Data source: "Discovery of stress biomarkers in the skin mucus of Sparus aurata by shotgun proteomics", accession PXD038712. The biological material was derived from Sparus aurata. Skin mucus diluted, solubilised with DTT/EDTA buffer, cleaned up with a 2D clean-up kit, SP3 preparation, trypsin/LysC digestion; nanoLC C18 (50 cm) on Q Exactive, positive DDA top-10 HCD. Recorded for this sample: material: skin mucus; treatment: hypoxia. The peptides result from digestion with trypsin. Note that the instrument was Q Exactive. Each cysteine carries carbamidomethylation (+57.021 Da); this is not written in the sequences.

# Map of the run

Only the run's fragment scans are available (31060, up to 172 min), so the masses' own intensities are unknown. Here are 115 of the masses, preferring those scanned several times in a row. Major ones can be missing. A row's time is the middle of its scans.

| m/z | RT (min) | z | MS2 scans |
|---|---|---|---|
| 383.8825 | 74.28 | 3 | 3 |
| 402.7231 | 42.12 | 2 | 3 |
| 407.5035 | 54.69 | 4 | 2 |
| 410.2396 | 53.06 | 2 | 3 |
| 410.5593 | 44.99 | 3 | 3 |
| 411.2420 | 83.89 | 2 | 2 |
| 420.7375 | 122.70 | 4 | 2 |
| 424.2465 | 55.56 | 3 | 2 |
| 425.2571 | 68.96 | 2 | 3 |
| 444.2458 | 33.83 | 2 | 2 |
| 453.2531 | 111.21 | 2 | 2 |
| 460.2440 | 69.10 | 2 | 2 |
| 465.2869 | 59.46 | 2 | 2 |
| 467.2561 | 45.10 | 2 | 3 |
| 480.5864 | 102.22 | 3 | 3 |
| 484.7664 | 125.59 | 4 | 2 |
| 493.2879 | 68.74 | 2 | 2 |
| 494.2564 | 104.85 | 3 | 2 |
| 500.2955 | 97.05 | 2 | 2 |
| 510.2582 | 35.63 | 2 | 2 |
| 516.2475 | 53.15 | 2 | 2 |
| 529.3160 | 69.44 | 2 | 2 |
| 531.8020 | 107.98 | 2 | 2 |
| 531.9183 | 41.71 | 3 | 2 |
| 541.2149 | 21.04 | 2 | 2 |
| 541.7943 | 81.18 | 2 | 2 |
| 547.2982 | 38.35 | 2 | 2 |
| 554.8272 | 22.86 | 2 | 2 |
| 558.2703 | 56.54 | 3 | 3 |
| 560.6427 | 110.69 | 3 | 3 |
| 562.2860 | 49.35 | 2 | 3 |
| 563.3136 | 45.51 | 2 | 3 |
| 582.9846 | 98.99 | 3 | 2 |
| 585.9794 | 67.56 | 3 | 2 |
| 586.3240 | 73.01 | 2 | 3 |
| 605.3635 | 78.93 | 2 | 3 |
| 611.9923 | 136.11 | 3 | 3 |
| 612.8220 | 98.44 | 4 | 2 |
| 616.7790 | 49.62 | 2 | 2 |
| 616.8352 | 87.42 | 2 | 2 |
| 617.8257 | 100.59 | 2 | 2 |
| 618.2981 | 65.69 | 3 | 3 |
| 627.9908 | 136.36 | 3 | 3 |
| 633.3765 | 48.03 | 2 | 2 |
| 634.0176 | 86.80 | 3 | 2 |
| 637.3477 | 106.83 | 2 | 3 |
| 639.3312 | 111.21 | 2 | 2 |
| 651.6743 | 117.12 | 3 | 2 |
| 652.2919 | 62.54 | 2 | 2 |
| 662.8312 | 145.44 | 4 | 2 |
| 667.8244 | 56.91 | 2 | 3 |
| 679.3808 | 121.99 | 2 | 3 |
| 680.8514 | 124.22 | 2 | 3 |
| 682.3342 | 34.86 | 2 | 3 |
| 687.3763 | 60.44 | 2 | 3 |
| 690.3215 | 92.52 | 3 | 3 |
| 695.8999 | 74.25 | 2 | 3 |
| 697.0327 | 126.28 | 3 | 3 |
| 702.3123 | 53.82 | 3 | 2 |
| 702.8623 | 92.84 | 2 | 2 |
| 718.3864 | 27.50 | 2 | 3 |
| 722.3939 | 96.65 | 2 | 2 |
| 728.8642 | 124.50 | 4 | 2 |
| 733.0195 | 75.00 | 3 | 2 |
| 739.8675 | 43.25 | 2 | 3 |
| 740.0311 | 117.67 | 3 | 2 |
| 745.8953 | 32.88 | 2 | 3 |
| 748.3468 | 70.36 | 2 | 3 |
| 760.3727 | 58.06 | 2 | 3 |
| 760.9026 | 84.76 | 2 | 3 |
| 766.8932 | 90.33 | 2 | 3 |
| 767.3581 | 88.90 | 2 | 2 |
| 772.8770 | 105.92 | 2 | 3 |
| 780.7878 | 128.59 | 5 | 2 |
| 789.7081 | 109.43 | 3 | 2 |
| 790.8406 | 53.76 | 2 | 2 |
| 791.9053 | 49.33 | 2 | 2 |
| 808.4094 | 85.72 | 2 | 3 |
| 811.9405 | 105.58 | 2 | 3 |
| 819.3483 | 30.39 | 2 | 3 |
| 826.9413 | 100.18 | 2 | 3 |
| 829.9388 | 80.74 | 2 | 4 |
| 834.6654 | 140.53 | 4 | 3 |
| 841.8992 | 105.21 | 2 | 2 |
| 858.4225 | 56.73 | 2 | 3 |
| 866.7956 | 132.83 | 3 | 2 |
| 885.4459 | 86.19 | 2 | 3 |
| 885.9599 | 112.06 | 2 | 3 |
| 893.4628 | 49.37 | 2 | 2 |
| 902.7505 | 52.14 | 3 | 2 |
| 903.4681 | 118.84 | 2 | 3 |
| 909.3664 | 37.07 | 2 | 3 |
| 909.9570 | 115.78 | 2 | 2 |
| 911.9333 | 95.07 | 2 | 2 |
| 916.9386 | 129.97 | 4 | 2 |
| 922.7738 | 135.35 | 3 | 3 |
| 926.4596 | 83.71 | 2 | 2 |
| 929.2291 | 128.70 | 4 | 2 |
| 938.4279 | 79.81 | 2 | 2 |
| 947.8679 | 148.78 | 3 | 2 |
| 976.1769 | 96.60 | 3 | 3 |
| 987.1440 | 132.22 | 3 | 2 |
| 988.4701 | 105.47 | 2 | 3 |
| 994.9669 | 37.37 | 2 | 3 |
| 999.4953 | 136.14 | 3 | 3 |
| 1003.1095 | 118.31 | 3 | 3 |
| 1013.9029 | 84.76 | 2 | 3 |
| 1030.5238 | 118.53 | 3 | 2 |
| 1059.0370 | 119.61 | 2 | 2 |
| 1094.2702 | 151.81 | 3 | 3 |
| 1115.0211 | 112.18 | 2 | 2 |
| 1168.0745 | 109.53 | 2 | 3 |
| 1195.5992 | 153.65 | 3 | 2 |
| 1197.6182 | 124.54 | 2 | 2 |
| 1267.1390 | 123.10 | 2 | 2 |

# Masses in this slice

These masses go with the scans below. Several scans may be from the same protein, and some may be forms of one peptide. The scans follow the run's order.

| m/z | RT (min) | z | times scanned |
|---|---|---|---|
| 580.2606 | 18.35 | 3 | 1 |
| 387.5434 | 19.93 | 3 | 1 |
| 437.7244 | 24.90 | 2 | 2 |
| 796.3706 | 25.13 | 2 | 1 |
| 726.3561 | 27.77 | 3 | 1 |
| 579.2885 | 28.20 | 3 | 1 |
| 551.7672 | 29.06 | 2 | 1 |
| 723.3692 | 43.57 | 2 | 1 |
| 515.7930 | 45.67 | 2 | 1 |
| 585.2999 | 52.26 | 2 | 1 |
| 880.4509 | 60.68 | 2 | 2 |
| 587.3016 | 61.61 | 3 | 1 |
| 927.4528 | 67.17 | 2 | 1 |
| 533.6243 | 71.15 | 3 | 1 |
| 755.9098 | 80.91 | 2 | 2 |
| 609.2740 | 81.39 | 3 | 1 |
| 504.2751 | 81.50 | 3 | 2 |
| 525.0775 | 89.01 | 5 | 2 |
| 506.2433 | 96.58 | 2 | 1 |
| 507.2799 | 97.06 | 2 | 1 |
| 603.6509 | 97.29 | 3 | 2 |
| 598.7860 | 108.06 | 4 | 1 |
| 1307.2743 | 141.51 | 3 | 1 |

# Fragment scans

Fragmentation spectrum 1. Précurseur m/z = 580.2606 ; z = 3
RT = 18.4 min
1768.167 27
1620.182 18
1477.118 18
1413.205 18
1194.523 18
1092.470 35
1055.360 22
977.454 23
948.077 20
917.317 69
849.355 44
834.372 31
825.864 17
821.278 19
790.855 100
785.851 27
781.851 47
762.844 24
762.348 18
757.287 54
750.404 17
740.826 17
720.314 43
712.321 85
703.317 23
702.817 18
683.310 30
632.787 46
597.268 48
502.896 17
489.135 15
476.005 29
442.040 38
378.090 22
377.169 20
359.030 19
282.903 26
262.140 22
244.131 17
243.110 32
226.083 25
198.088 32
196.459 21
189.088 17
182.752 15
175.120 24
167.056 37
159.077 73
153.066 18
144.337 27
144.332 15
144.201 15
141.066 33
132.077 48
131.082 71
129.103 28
Matches:
1) ASGTGTATDKEEQQCR | 99%
Source protein: Periplakin (PPL, A0A671V0I1)
Peak labels: {"a2": 131.082, "b2-H2O": 141.066, "b2": 159.077, "y1": 175.120, "b3-H2O": 198.088, "internal DK": 244.131, "y9 2+": 597.268, "y10 2+": 632.787, "y11 2+": 683.310, "b14 2+": 702.817, "b14 2+ M+1": 703.317, "y5": 720.314, "y13 2+": 762.348, "y13 2+ M+1": 762.844, "y14-H2O 2+": 781.851, "y14 2+": 790.855, "y15-NH3 2+": 825.864, "y15 2+": 834.372, "y6": 849.355, "y7": 977.454, "y8": 1092.470}

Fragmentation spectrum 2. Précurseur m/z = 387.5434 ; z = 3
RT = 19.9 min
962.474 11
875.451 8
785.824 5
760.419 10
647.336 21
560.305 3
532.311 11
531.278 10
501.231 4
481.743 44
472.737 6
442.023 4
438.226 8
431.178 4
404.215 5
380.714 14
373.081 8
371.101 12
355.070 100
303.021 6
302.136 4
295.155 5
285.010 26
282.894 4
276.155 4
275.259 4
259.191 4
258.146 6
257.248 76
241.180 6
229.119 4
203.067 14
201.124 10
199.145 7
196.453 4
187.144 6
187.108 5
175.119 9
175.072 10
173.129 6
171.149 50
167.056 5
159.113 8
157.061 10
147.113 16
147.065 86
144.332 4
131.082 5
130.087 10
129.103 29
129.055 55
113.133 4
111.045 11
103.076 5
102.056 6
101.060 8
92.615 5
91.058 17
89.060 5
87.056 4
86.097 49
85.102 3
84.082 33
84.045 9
Matches:
1) VVSDLDKQEK | 99%
Source protein: Periplakin (PPL, A0A671V0I1)
Peak labels: {"Imm-E-H2O": 84.045, "Imm-K-NH3": 84.082, "Imm-L/I": 86.097, "Imm-E": 102.056, "y1-H2O": 129.103, "y1-NH3": 130.087, "y1": 147.113, "a2": 171.149, "b2": 199.145, "y2-H2O": 258.146, "y2": 276.155, "internal VSD": 302.136, "y6 2+": 380.714, "y3": 404.215, "internal SDLD": 431.178, "y7 2+": 438.226, "y8-H2O 2+": 472.737, "y8 2+": 481.743, "internal DKQE": 501.231, "y9 2+": 531.278, "y4": 532.311, "y5": 647.336, "y6": 760.419, "y7": 875.451, "y8": 962.474}

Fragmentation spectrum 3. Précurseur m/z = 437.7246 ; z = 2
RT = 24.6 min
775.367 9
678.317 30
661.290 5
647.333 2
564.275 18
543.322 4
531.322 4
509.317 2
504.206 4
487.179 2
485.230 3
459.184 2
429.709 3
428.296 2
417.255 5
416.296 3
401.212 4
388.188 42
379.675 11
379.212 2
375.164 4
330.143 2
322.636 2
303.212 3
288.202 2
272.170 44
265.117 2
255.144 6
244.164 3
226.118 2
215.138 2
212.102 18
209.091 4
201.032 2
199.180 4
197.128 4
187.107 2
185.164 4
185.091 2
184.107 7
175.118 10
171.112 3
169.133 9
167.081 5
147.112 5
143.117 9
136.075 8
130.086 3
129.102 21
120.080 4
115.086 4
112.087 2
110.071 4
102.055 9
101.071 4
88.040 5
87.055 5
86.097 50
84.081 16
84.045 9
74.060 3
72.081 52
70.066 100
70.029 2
Matches:
1) VPNYEPR | 99%
Source protein: Periplakin (PPL, A0A671V0I1)
Peak labels: {"Imm-P": 70.066, "Imm-V": 72.081, "Imm-E-H2O": 84.045, "Imm-N": 87.055, "Imm-E": 102.055, "Imm-R-NH3": 112.087, "Imm-Y": 136.075, "a2": 169.133, "y1": 175.118, "internal PN-CO": 184.107, "b2": 197.128, "internal PN": 212.102, "y2-NH3": 255.144, "y2": 272.170, "internal PNY": 375.164, "y6-NH3 2+": 379.675, "y6 2+": 388.188, "y3": 401.212, "internal PNYE": 504.206, "y4": 564.275, "y5-NH3": 661.290, "y5": 678.317, "y6": 775.367}

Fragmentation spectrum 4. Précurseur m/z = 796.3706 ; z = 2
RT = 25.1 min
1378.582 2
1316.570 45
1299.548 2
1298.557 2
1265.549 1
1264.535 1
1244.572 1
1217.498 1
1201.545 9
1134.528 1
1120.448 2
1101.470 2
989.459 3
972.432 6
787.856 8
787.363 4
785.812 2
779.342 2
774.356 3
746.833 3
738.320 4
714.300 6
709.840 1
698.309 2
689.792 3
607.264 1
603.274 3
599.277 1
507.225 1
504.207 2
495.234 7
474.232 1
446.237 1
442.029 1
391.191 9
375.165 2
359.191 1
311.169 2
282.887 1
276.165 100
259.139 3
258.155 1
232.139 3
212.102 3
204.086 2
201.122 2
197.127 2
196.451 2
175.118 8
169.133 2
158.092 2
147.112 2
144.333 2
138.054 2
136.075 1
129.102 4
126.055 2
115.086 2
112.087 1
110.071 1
Against scan 3, the neutral mass is about 717.29 Da heavier. The peaks in common include that scan's b2 and y1. Moved by the same mass, divided by the ion's charge: scan 3's y2 to 989.459 (y8 here), y6 2+ to 746.833 (y12 2+ here).
Matches:
1) VPNYEPRETDDTR | 99%
Source protein: Periplakin (PPL, A0A671V0I1)
Peak labels: {"Imm-R-NH3": 112.087, "Imm-Y": 136.075, "y1-NH3": 158.092, "a2": 169.133, "y1": 175.118, "b2": 197.127, "internal PN": 212.102, "y2-H2O": 258.155, "y2-NH3": 259.139, "y2": 276.165, "b3": 311.169, "internal PNY": 375.165, "y3": 391.191, "a4": 446.237, "b4": 474.232, "y8 2+": 495.234, "internal PNYE": 504.207, "internal PRETD": 599.277, "b5": 603.274, "y5": 607.264, "y11-NH3 2+": 689.792, "y11 2+": 698.309, "internal PRETDD": 714.300, "y12-NH3 2+": 738.320, "y12 2+": 746.833, "precursor-H2O 2+": 787.363, "precursor-NH3 2+": 787.856, "y8-NH3": 972.432, "y8": 989.459, "y9-NH3": 1101.470, "b10": 1201.545, "y10-NH3": 1264.535, "y10-NH3 M+1": 1265.549, "b11-H2O": 1298.557, "b11-NH3": 1299.548, "b11": 1316.570, "y11-NH3": 1378.582}

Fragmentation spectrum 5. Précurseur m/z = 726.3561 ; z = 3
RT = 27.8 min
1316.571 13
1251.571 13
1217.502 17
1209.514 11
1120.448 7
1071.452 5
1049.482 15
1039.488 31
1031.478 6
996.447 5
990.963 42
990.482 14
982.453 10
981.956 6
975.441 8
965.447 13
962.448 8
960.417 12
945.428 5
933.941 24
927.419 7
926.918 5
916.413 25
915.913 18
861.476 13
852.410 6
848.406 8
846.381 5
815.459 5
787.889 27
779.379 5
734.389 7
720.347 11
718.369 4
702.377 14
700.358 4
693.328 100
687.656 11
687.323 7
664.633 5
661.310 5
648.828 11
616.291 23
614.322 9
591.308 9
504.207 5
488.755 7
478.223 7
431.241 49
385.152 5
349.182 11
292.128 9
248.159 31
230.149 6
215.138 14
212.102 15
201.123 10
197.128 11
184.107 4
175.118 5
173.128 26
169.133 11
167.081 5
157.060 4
Against scan 4, this peptide measures about 585.32 Da heavier. Recurring here: scan 4's b2 and b11. Shifted by that mass, divided by the ion's charge: scan 4's y2 to 861.476 (y7 here), y8 2+ to 787.889 (y13 2+ here), y11 2+ to 990.963 (y16 2+ here), y12 2+ to 1039.488 (y17 2+ here).
Matches:
1) VPNYEPRETDDTRQVETK | 99%
Source protein: Periplakin (PPL, A0A671V0I1)
Peak labels: {"a2": 169.133, "b2": 197.128, "y2-H2O": 230.149, "y2": 248.159, "y7 2+": 431.241, "y8 2+": 488.755, "internal PNYE": 504.207, "y11 2+": 661.310, "y17 3+": 693.328, "precursor-H2O 3+": 720.347, "y13-NH3 2+": 779.379, "y13 2+": 787.889, "y14 2+": 852.410, "y7": 861.476, "y15 2+": 933.941, "b16 2+": 965.447, "y16-H2O 2+": 981.956, "y16-NH3 2+": 982.453, "y16 2+": 990.963, "y17 2+": 1039.488, "b11": 1316.571}

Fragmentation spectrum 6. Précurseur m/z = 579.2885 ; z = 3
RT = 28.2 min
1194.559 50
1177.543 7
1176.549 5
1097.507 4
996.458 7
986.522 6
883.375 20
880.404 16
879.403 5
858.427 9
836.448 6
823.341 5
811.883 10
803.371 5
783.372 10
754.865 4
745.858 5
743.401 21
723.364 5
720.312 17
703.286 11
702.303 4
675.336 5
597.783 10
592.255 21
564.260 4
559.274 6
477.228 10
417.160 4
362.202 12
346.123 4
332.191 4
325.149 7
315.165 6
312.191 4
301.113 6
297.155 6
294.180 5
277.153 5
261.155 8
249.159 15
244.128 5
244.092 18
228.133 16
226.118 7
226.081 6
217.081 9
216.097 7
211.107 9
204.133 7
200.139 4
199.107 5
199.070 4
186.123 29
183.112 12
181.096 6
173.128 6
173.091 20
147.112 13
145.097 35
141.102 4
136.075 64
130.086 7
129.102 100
Matches:
1) INEGKPTLYQDDTNK | 99%
Source protein: Periplakin (PPL, A0A671V0I1)
Peak labels: {"y1-H2O": 129.102, "y1-NH3": 130.086, "Imm-Y": 136.075, "y1": 147.112, "y3-NH3 2+": 173.091, "internal PT-H2O": 181.096, "internal GK": 186.123, "internal DT-H2O": 199.070, "internal PT": 199.107, "a2": 200.139, "b2-NH3": 211.107, "internal TN": 216.097, "internal DT": 217.081, "internal NE-H2O": 226.081, "b2": 228.133, "internal NE": 244.092, "y2-NH3": 244.128, "internal LY-CO": 249.159, "y2": 261.155, "internal LY": 277.153, "internal PTL-H2O": 294.180, "internal EGK-H2O": 297.155, "internal NEG": 301.113, "internal PTL": 312.191, "internal EGK": 315.165, "y3": 362.202, "y4": 477.228, "y5": 592.255, "y10 2+": 597.783, "y6-H2O": 702.303, "y6-NH3": 703.286, "y6": 720.312, "b7-NH3": 723.364, "y13-H2O 2+": 745.858, "y13 2+": 754.865, "y14-NH3 2+": 803.371, "y14 2+": 811.883, "b8-NH3": 836.448, "y7": 883.375, "y8": 996.458, "y9": 1097.507, "y10-H2O": 1176.549, "y10-NH3": 1177.543, "y10": 1194.559}

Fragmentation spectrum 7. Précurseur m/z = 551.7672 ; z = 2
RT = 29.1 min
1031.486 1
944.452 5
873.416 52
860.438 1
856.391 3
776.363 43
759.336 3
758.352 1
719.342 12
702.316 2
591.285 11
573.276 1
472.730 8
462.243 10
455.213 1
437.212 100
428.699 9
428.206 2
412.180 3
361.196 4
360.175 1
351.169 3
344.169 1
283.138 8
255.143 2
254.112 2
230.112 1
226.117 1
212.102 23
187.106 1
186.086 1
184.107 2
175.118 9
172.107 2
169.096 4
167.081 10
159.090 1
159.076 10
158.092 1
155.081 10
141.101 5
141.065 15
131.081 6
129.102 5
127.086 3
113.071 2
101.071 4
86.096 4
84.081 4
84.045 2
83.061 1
Matches:
1) ASAPGQETWR | 99%
Source protein: Periplakin (PPL, A0A671V0I1)
Peak labels: {"Imm-E-H2O": 84.045, "Imm-Q": 101.071, "internal PG-CO": 127.086, "a2": 131.081, "b2-H2O": 141.065, "internal AP-CO": 141.101, "internal PG": 155.081, "y1-NH3": 158.092, "b2": 159.076, "Imm-W": 159.090, "internal AP": 169.096, "y1": 175.118, "internal GQ": 186.086, "b3-H2O": 212.102, "internal APG": 226.117, "b3": 230.112, "internal PGQ": 283.138, "y2-NH3": 344.169, "y5-H2O 2+": 351.169, "y5 2+": 360.175, "y2": 361.196, "internal PGQE": 412.180, "y7-H2O 2+": 428.206, "y7-NH3 2+": 428.699, "y7 2+": 437.212, "y3": 462.243, "y8 2+": 472.730, "y4-H2O": 573.276, "y4": 591.285, "y5-NH3": 702.316, "y5": 719.342, "y6-H2O": 758.352, "y6-NH3": 759.336, "y6": 776.363, "y7-NH3": 856.391, "y7": 873.416, "y8": 944.452, "y9": 1031.486}

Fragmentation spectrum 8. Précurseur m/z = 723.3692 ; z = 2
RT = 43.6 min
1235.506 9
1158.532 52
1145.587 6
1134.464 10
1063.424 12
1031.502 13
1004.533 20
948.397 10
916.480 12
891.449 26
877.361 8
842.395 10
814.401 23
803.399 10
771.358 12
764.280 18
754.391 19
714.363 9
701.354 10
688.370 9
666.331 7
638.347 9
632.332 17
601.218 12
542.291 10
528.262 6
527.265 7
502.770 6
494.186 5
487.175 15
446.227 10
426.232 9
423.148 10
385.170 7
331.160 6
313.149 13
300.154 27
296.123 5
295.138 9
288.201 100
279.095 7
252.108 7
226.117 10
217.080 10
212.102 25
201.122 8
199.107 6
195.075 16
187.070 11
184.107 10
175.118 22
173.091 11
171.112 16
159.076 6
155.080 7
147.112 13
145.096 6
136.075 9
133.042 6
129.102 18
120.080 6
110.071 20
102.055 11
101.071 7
Matches:
1) TQRELADAASDLR | 90%
Source protein: Periplakin (PPL, A0A671V0I1)
Peak labels: {"Imm-Q": 101.071, "Imm-E": 102.055, "y1": 175.118, "b2-H2O": 212.102, "y2": 288.201, "internal LAD": 300.154, "y6": 632.332, "precursor-H2O 2+": 714.363, "b7": 814.401, "b11": 1158.532}

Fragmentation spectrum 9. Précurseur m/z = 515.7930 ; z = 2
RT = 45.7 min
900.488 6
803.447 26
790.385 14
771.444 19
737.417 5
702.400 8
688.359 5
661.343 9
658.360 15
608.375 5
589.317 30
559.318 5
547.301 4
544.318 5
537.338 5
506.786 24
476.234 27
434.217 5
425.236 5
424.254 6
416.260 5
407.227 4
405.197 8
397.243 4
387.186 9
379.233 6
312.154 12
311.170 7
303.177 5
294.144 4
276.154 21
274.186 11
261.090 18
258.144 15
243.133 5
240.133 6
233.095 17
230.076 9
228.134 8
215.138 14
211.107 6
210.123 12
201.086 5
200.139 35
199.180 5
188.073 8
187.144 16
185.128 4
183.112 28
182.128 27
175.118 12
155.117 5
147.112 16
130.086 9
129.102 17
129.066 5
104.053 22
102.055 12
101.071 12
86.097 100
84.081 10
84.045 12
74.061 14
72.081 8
Matches:
1) QVTLLAEEK | 99%
Source protein: Periplakin (PPL, A0A671V0I1)
Peak labels: {"Imm-V": 72.081, "Imm-T": 74.061, "Imm-E-H2O": 84.045, "Imm-K-NH3": 84.081, "Imm-L/I": 86.097, "a1": 101.071, "Imm-E": 102.055, "y1-H2O": 129.102, "y1-NH3": 130.086, "y1": 147.112, "internal LA": 185.128, "internal TL-CO": 187.144, "a2": 200.139, "internal AE": 201.086, "b2-H2O": 210.123, "b2-NH3": 211.107, "internal TL": 215.138, "b2": 228.134, "y2-H2O": 258.144, "y2": 276.154, "b3-H2O": 311.170, "b3-NH3": 312.154, "y3-H2O": 387.186, "y3": 405.197, "b4-H2O": 424.254, "b4-NH3": 425.236, "y4": 476.234, "precursor-H2O 2+": 506.786, "b5-H2O": 537.338, "y5": 589.317, "b6-H2O": 608.375, "y6": 702.400, "b7-H2O": 737.417, "y7": 803.447}
Further peaks fit a co-eluting peptide: MELNQLQR/2 at m/z 516.27, with y1 175.118, b2 261.090, y2 303.177, y3 416.260, y4 544.318, y5 658.360, y6 771.444, y7 900.488

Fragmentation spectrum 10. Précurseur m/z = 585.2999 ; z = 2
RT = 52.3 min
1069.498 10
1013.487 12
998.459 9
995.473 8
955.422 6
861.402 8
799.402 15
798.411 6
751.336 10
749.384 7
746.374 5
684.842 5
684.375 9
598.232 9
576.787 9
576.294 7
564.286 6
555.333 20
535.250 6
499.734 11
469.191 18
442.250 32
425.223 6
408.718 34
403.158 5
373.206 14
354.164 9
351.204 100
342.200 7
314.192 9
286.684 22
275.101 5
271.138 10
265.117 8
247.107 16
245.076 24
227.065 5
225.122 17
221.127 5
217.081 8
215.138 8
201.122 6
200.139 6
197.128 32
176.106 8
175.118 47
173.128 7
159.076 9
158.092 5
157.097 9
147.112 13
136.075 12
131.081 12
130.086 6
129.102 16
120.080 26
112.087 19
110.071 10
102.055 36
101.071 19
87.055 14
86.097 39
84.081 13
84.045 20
Matches:
1) (pyro)-QLEDEIQRR | 99%
Source protein: Periplakin (PPL, A0A671V0I1)
Peak labels: {"a1": 84.045, "Imm-L/I": 86.097, "Imm-Q": 101.071, "Imm-E": 102.055, "Imm-R-NH3": 112.087, "y1-NH3": 158.092, "y1": 175.118, "a2": 197.128, "internal ED-CO": 217.081, "b2": 225.122, "internal ED-H2O": 227.065, "internal ED": 245.076, "y4 2+": 286.684, "y2-NH3": 314.192, "y5-H2O 2+": 342.200, "y5 2+": 351.204, "b3": 354.164, "y6 2+": 408.718, "y3-NH3": 442.250, "b4": 469.191, "y4-NH3": 555.333, "precursor-H2O 2+": 576.294, "precursor-NH3 2+": 576.787, "b5": 598.232, "y5-NH3": 684.375, "y6-H2O": 798.411, "y6-NH3": 799.402, "b8": 995.473}

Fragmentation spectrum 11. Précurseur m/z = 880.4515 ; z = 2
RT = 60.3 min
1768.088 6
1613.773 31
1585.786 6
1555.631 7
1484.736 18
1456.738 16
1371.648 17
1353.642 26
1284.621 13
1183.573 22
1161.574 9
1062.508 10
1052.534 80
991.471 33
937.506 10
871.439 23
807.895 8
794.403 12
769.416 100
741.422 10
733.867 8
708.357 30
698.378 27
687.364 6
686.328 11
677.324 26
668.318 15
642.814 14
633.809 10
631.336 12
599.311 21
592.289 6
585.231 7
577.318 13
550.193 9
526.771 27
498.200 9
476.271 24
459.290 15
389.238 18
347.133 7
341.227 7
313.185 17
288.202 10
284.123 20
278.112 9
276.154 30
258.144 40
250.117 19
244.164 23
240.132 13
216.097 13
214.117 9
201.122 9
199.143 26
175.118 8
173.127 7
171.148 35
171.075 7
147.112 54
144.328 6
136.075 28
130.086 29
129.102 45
Matches:
1) LAREEVAPADMTSLEK | 99%
Source protein: Periplakin (PPL, A0A671V0I1)
Peak labels: {"y1-H2O": 129.102, "y1-NH3": 130.086, "y1": 147.112, "internal SL-CO": 173.127, "internal SL": 201.122, "internal APA": 240.132, "y2-H2O": 258.144, "y2": 276.154, "internal PAD": 284.123, "b3": 341.227, "y3": 389.238, "y4": 476.271, "b10 2+": 526.771, "y5": 577.318, "b11 2+": 592.289, "b5": 599.311, "b12-H2O 2+": 633.809, "b12 2+": 642.814, "b13-H2O 2+": 677.324, "b13 2+": 686.328, "b6": 698.378, "y6": 708.357, "b14-H2O 2+": 733.867, "a7": 741.422, "b7": 769.416, "precursor-H2O 2+": 871.439, "b9": 937.506, "y9": 991.471, "b10": 1052.534, "y10": 1062.508, "y11": 1161.574, "b11": 1183.573, "b12": 1284.621, "b13-H2O": 1353.642, "b13": 1371.648, "a14": 1456.738, "b14": 1484.736, "a15": 1585.786, "b15": 1613.773}

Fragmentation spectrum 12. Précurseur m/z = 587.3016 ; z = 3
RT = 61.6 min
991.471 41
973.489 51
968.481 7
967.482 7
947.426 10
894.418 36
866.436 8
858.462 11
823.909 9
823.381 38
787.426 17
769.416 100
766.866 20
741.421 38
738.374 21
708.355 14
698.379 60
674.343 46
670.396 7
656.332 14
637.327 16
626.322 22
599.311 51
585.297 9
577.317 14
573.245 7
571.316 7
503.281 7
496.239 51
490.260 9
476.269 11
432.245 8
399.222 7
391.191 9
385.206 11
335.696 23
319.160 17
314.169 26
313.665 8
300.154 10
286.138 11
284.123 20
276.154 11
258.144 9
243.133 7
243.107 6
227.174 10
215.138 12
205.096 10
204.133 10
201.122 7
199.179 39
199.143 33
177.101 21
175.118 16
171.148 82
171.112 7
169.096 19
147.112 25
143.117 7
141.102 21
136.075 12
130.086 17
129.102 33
Same neutral mass as scan 11, at another charge. The peaks in common include scan 11's b6, b7, y1, y2, y4, y5, y6 and y9.
Matches:
1) LAREEVAPADMTSLEK | 99%
Source protein: Periplakin (PPL, A0A671V0I1)
Peak labels: {"y1-H2O": 129.102, "y1-NH3": 130.086, "y1": 147.112, "y2-H2O": 258.144, "y2": 276.154, "internal PAD": 284.123, "internal EVA": 300.154, "y4": 476.269, "y9 2+": 496.239, "a5": 571.316, "y5": 577.317, "b5": 599.311, "b6": 698.379, "y6": 708.355, "a7": 741.421, "b7": 769.416, "y7": 823.381, "y15 2+": 823.909, "y8": 894.418, "y9": 991.471}

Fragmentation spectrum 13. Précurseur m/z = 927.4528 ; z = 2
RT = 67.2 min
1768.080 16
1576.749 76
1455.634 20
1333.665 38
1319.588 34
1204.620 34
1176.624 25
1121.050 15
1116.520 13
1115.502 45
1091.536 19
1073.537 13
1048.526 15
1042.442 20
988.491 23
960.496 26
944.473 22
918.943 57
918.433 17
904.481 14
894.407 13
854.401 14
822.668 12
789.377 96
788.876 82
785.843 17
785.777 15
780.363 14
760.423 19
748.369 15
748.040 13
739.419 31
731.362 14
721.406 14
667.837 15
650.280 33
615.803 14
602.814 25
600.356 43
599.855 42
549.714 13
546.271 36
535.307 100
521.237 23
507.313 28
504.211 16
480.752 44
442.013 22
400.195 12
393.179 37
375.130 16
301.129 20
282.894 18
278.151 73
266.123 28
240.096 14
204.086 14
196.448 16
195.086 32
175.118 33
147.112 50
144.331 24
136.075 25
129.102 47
Matches:
1) RLQHPQAEMIEQDMK | 99%
Source protein: Periplakin (PPL, A0A671V0I1)
Peak labels: {"y1-H2O": 129.102, "y1": 147.112, "internal QH": 266.123, "y2": 278.151, "internal QDM": 375.130, "y3": 393.179, "b8 2+": 480.752, "y4-NH3": 504.211, "a4": 507.313, "y4": 521.237, "b4": 535.307, "b9 2+": 546.271, "b10 2+": 602.814, "y5": 650.280, "b12 2+": 731.362, "b6": 760.423, "b13-NH3 2+": 780.363, "b13 2+": 788.876, "b13 2+ M+1": 789.377, "b14 2+": 854.401, "y7": 894.407, "precursor-NH3 2+": 918.943, "b8": 960.496, "b9-H2O": 1073.537, "b9": 1091.536, "a10": 1176.624, "b10": 1204.620, "y11": 1319.588, "b11": 1333.665, "b13": 1576.749}

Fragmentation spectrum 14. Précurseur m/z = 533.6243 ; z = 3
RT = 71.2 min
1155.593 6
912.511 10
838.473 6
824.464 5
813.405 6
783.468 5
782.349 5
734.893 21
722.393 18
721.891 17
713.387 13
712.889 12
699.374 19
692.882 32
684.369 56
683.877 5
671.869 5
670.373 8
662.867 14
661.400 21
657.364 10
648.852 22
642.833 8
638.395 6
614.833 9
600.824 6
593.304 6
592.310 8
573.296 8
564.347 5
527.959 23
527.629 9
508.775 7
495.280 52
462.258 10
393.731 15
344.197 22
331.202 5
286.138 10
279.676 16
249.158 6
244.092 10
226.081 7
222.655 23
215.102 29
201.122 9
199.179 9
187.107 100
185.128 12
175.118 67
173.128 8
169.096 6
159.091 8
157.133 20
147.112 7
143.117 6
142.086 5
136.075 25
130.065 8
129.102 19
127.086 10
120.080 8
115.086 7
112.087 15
Matches:
1) DVALEREVENLRR | 99%
Source protein: Periplakin (PPL, A0A671V0I1)
Peak labels: {"Imm-R-NH3": 112.087, "internal AL-CO": 157.133, "y1": 175.118, "internal AL": 185.128, "a2": 187.107, "b2": 215.102, "y3 2+": 222.655, "internal EN-H2O": 226.081, "internal EN": 244.092, "y4 2+": 279.676, "b3": 286.138, "y5 2+": 344.197, "y6 2+": 393.731, "y11 3+": 462.258, "y12 3+": 495.280, "y9-NH3 2+": 592.310, "y9 2+": 600.824, "y10-NH3 2+": 648.852, "y10 2+": 657.364, "y11-H2O 2+": 683.877, "b6": 684.369, "y11 2+": 692.882, "b7": 813.405}

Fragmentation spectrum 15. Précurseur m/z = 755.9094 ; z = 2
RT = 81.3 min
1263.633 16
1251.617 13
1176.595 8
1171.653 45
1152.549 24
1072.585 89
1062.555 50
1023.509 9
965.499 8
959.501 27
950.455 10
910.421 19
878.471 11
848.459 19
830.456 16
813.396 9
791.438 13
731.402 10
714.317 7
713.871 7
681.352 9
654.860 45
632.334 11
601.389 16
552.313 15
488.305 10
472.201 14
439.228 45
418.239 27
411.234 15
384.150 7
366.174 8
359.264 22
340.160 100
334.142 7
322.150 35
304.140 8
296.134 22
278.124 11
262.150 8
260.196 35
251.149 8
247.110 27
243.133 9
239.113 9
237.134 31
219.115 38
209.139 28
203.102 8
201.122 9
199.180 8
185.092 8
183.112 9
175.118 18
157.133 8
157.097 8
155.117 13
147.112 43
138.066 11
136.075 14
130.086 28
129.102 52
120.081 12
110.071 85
Matches:
1) TTHVLENDLEVLK | 99%
Source protein: Periplakin (PPL, A0A671V0I1)
Peak labels: {"Imm-H": 110.071, "y1-H2O": 129.102, "y1-NH3": 130.086, "y1": 147.112, "b2-H2O": 185.092, "b2": 203.102, "internal HV-CO": 209.139, "internal HV": 237.134, "internal TH": 239.113, "internal LE": 243.133, "y2": 260.196, "b3-H2O": 322.150, "b3": 340.160, "y3": 359.264, "a4": 411.234, "b4": 439.228, "internal LEND": 472.201, "y4": 488.305, "b5": 552.313, "y5": 601.389, "y11 2+": 654.860, "b6": 681.352, "y7": 830.456, "b8": 910.421, "y8": 959.501, "b9": 1023.509, "y9": 1072.585, "b10": 1152.549, "y10": 1171.653, "b11": 1251.617}

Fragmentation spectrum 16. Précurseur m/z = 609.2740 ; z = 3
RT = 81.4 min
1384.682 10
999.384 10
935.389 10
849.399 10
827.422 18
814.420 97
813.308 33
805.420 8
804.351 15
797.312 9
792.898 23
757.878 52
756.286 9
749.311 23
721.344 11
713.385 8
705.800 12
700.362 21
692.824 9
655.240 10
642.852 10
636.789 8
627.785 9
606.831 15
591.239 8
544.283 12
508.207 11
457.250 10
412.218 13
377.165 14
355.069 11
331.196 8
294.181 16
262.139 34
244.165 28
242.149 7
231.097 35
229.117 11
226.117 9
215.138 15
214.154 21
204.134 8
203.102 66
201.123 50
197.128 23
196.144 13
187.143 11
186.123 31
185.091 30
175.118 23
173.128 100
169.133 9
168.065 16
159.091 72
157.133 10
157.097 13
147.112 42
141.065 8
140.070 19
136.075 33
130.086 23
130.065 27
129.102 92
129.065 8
Matches:
1) TEGKPSINWGTM(ox)MDDK | 90%
2) TEGKPSINWGTMM(ox)DDK | 10%
Source protein: Periplakin (PPL, A0A671V0I1)
Peak labels for the leading candidate: {"y1-H2O": 129.102, "y1-NH3": 130.086, "y1": 147.112, "Imm-W": 159.091, "a2": 203.102, "b2": 231.097, "y2": 262.139, "y3": 377.165, "internal EGKP": 412.218, "y4": 508.207, "y5-CH4SO": 591.239, "y5": 655.240, "y12 2+": 705.800, "b7": 713.385, "y7-CH4SO": 749.311, "y6": 756.286, "y7": 813.308, "b8": 827.422, "y8-CH4SO": 935.389, "y8": 999.384}

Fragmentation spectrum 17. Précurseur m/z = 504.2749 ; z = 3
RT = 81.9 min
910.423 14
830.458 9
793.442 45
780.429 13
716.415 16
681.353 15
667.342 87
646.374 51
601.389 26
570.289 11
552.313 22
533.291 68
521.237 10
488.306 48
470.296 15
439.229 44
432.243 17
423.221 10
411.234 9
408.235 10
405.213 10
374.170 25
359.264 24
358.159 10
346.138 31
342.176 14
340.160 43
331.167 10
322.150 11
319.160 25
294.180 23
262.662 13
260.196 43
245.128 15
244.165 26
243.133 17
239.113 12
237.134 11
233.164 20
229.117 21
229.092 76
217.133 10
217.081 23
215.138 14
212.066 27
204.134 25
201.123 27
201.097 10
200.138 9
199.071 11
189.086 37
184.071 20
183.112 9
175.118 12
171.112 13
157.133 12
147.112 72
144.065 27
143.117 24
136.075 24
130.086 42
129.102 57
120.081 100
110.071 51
The same neutral mass as scan 15, at another charge. Shared peaks include scan 15's b6, b8, y1, y2, y3, y4, y5 and y7.
Matches:
1) TTHVLENDLEVLK | 99%
Source protein: Periplakin (PPL, A0A671V0I1)
Peak labels: {"Imm-H": 110.071, "y1-H2O": 129.102, "y1-NH3": 130.086, "y1": 147.112, "y2": 260.196, "b3-H2O": 322.150, "b3": 340.160, "internal DLE": 358.159, "y3": 359.264, "a4": 411.234, "b4": 439.229, "y4-H2O": 470.296, "y4": 488.306, "b5": 552.313, "y5": 601.389, "b6": 681.353, "y6": 716.415, "y7": 830.458, "b8": 910.423}
Further peaks fit a co-eluting peptide: NNIPFEFK/2 at m/z 504.76, with b2 229.092, y2 294.180, b3 342.176, y3 423.221, y4 570.289, y5 667.342, y6 780.429

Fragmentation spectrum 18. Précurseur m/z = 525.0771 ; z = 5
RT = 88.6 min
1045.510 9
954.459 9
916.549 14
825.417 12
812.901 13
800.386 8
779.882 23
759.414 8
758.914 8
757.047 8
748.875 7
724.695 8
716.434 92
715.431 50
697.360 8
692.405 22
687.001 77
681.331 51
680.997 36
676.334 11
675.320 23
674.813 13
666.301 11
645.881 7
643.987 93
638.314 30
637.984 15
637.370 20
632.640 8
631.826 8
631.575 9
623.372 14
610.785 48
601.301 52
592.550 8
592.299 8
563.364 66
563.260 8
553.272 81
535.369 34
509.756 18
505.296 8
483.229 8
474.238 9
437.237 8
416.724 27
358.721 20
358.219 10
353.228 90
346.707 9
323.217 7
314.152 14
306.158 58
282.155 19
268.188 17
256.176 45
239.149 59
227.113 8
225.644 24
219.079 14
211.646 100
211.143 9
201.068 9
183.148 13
Matches:
1) VRPPLEQSRPLQDSADRLQEMR | 99%
Source protein: Periplakin (PPL, A0A671V0I1)
Peak labels: {"internal PL-CO": 183.148, "internal PL": 211.143, "b4 2+": 225.644, "b2-NH3": 239.149, "b2": 256.176, "y2": 306.158, "b6 2+": 346.707, "b3": 353.228, "y6 2+": 416.724, "internal PPLE": 437.237, "y7 2+": 474.238, "y8 2+": 509.756, "a5": 535.369, "y9 2+": 553.272, "y4": 563.260, "b5": 563.364, "y15 3+": 601.301, "y10 2+": 610.785, "b11 2+": 637.370, "y16 3+": 643.987, "y11-NH3 2+": 666.301, "y11 2+": 674.813, "y17 3+": 687.001, "b6": 692.405, "y18 3+": 724.695, "y19 3+": 757.047, "b13 2+": 758.914, "b13 2+ M+1": 759.414, "y13 2+": 779.882}

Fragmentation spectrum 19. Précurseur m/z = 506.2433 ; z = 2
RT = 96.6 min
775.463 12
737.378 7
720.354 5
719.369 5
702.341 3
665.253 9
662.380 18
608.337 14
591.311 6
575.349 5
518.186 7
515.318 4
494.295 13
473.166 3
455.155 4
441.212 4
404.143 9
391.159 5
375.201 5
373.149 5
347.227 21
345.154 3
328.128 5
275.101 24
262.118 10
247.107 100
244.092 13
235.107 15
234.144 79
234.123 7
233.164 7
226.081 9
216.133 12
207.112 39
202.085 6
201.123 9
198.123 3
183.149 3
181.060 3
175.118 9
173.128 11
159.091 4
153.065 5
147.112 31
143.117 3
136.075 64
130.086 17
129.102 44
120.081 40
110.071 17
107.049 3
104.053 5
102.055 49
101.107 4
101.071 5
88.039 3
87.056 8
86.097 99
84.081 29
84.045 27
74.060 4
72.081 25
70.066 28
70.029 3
Matches:
1) (pyro)-QYENFISK | 99%
Source protein: Periplakin (PPL, A0A671V0I1)
Peak labels: {"a1": 84.045, "Imm-K-NH3": 84.081, "Imm-L/I": 86.097, "Imm-N": 87.056, "Imm-Q": 101.071, "Imm-K": 101.107, "Imm-E": 102.055, "Imm-F": 120.081, "y1-H2O": 129.102, "y1-NH3": 130.086, "Imm-Y": 136.075, "y1": 147.112, "internal IS-CO": 173.128, "internal IS": 201.123, "y2-H2O": 216.133, "internal EN-H2O": 226.081, "internal NF-CO": 234.123, "y2": 234.144, "internal EN": 244.092, "a2": 247.107, "internal NF": 262.118, "b2": 275.101, "y3": 347.227, "internal ENF-H2O": 373.149, "internal NFI": 375.201, "internal ENF": 391.159, "b3": 404.143, "y4": 494.295, "b4": 518.186, "y5-NH3": 591.311, "y5": 608.337, "b5": 665.253, "y6-H2O": 719.369, "y6-NH3": 720.354, "y6": 737.378}

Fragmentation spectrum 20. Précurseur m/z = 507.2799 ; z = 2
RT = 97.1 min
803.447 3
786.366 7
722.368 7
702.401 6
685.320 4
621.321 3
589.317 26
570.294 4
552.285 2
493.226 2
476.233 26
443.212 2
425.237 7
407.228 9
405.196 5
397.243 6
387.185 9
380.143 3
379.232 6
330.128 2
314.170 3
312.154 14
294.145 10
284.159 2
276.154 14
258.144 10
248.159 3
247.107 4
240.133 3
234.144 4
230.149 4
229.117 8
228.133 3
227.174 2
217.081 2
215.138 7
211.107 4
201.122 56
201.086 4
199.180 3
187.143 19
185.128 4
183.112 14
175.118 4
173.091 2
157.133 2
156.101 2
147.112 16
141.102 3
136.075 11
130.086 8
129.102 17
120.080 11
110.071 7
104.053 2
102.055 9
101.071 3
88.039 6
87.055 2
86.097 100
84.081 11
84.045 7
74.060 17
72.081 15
Against scan 9, this peptide measures about 17.03 Da lighter. The peaks in common include scan 9's y1, y2, y3, y4, y5, y6 and y7. Moved by the same mass: that scan's b2 to 211.107.
Matches:
1) (pyro)-QVTLLAEEK | 99%
Source protein: Periplakin (PPL, A0A671V0I1)
Peak labels: {"Imm-V": 72.081, "Imm-T": 74.060, "a1": 84.045, "Imm-K-NH3": 84.081, "Imm-L/I": 86.097, "Imm-Q": 101.071, "Imm-E": 102.055, "y1-H2O": 129.102, "y1-NH3": 130.086, "y1": 147.112, "internal LA-CO": 157.133, "internal AE-CO": 173.091, "a2": 183.112, "internal LA": 185.128, "internal TL-CO": 187.143, "internal LL-CO": 199.180, "internal AE": 201.086, "internal VT": 201.122, "b2": 211.107, "internal TL": 215.138, "internal LL": 227.174, "y2-H2O": 258.144, "y2": 276.154, "a3": 284.159, "b3-H2O": 294.145, "b3": 312.154, "internal LAE": 314.170, "internal AEE": 330.128, "y3-H2O": 387.185, "a4": 397.243, "y3": 405.196, "b4-H2O": 407.228, "b4": 425.237, "internal LAEE": 443.212, "y4": 476.233, "y5": 589.317, "y6": 702.401, "y7": 803.447}

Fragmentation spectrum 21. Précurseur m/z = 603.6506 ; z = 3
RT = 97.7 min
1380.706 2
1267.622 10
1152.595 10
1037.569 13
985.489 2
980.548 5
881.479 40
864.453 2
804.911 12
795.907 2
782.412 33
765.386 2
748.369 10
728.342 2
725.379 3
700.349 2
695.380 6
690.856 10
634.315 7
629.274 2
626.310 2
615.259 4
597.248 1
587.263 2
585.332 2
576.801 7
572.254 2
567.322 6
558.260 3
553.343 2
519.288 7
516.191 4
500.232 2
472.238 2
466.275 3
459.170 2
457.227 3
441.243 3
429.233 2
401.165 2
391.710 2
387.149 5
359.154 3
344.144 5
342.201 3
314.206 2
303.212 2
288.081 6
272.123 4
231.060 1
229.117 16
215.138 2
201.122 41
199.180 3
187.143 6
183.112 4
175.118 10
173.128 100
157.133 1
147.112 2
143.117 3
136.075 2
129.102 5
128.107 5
Matches:
1) SILDLDDGVVSQTYKR | 99%
Source protein: Periplakin (PPL, A0A671V0I1)
Peak labels: {"Imm-Y": 136.075, "a2": 173.128, "y1": 175.118, "b2-H2O": 183.112, "b2": 201.122, "internal LD": 229.117, "internal DD": 231.060, "internal DGV": 272.123, "internal DDG": 288.081, "y2": 303.212, "b3": 314.206, "internal ILD": 342.201, "internal DLD": 344.144, "internal DDGV": 387.149, "y6 2+": 391.710, "internal LDDG": 401.165, "b4": 429.233, "y7 2+": 441.243, "internal LDLD": 457.227, "internal DLDD": 459.170, "y3": 466.275, "y9 2+": 519.288, "y4": 567.322, "y10 2+": 576.801, "y11 2+": 634.315, "y12 2+": 690.856, "y5": 695.380, "y13 2+": 748.369, "y6-NH3": 765.386, "y6": 782.412, "y14-H2O 2+": 795.907, "y14 2+": 804.911, "y7-NH3": 864.453, "y7": 881.479, "y8": 980.548, "y9": 1037.569, "y10": 1152.595, "y11": 1267.622, "y12": 1380.706}

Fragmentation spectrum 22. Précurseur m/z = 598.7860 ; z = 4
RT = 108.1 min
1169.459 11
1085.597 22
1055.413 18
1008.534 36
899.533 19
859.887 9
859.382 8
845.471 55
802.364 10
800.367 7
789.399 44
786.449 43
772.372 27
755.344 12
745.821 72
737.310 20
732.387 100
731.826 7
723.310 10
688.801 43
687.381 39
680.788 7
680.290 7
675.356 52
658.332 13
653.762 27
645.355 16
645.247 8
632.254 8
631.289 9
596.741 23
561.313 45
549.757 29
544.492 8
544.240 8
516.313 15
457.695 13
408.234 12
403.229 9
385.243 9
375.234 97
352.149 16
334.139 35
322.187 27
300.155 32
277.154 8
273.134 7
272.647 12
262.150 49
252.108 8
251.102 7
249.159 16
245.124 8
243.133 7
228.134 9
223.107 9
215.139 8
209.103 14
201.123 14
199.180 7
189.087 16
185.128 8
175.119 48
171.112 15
Matches:
1) IAHNNYRNDYDNLNNWLSR | 99%
Source protein: Periplakin (PPL, A0A671V0I1)
Peak labels: {"y1": 175.119, "b2": 185.128, "internal LS": 201.123, "internal AH": 209.103, "internal NL": 228.134, "y2-NH3": 245.124, "internal HN": 252.108, "y2": 262.150, "y4-NH3 2+": 272.647, "b3": 322.187, "y3": 375.234, "b9 2+": 549.757, "y4": 561.313, "b10 2+": 631.289, "y5-NH3": 658.332, "y5": 675.356, "b11-NH3 2+": 680.290, "b11-NH3 2+ M+1": 680.788, "b11 2+": 688.801, "b12-NH3 2+": 737.310, "b12 2+": 745.821, "y6-NH3": 772.372, "y6": 789.399, "b13 2+": 802.364, "b14 2+": 859.382, "b14 2+ M+1": 859.887}

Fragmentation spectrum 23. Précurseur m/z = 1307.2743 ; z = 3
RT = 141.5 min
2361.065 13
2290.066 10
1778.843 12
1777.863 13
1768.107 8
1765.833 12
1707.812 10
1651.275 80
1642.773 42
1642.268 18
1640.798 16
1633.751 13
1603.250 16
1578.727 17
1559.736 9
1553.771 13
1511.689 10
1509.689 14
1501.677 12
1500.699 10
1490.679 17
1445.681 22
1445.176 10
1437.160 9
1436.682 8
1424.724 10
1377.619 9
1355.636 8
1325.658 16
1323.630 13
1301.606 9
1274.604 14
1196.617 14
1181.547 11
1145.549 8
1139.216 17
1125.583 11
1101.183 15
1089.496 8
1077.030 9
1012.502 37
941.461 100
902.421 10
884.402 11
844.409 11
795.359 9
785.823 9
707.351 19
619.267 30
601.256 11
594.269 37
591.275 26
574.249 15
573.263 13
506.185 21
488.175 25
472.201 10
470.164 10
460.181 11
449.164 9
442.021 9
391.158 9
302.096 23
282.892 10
Matches:
1) GFGEDLPSVENEVEEHNIFHSEVEALAPHISTSGDK | 99%
Source protein: Periplakin (PPL, A0A671V0I1)
Peak labels: {"internal GED": 302.096, "b4": 391.158, "internal FGED": 449.164, "internal VENE": 472.201, "b5-H2O": 488.175, "b5": 506.185, "a6": 591.275, "y6": 594.269, "b6-H2O": 601.256, "b6": 619.267, "y7": 707.351, "y8": 844.409, "b9-H2O": 884.402, "b9": 902.421, "y9": 941.461, "y10": 1012.502, "y11": 1125.583, "y12": 1196.617, "precursor-NH3 3+": 1301.606, "y24 2+": 1323.630, "y13": 1325.658, "y14": 1424.724, "y26 2+": 1445.176, "y26 2+ M+1": 1445.681, "y27-H2O 2+": 1500.699, "y27 2+": 1509.689, "y15": 1553.771, "y16": 1640.798, "y30-H2O 2+": 1642.268, "y30-H2O 2+ M+1": 1642.773, "y30 2+": 1651.275, "y31 2+": 1707.812, "y17": 1777.863}

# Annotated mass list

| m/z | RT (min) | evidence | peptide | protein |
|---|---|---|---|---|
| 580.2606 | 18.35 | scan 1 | ASGTGTATDKEEQQCR | PPL |
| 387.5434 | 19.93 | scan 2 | VVSDLDKQEK | PPL |
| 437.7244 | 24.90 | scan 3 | VPNYEPR | PPL |
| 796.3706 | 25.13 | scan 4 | VPNYEPRETDDTR | PPL |
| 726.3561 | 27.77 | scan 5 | VPNYEPRETDDTRQVETK | PPL |
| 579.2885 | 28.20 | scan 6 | INEGKPTLYQDDTNK | PPL |
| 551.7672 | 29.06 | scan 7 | ASAPGQETWR | PPL |
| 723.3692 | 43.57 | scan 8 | TQRELADAASDLR | PPL |
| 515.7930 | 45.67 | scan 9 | QVTLLAEEK | PPL |
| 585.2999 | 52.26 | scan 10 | (pyro)-QLEDEIQRR | PPL |
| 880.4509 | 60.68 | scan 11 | LAREEVAPADMTSLEK | PPL |
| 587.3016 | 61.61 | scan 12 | LAREEVAPADMTSLEK | PPL |
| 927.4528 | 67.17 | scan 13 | RLQHPQAEMIEQDMK | PPL |
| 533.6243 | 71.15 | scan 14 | DVALEREVENLRR | PPL |
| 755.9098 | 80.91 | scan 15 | TTHVLENDLEVLK | PPL |
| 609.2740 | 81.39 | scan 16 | TEGKPSINWGTM(ox)MDDK (site uncertain) | PPL |
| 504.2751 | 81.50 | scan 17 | TTHVLENDLEVLK | PPL |
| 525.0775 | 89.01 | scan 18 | VRPPLEQSRPLQDSADRLQEMR | PPL |
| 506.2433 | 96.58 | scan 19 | (pyro)-QYENFISK | PPL |
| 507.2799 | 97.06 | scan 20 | (pyro)-QVTLLAEEK | PPL |
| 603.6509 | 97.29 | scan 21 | SILDLDDGVVSQTYKR | PPL |
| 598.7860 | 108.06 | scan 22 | IAHNNYRNDYDNLNNWLSR | PPL |
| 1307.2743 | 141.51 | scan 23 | GFGEDLPSVENEVEEHNIFHSEVEALAPHISTSGDK | PPL |

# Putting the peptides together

- Scans 1, 2, 3, 4, 5, 6, 7, 8, 9, 10, 11, 12, 13, 14, 15, 16, 17, 18, 19, 20, 21, 22 and 23: 20 peptides of Periplakin (PPL, A0A671V0I1). These scans cover residues 55-69, 90-104, 126-141, 149-184, 250-257, 490-505, 514-523, 529-550, 635-663, 730-766, 810-825, 886-895, 899-907, 964-976, 1038-1046 and 1124-1136 of its 1758 residues.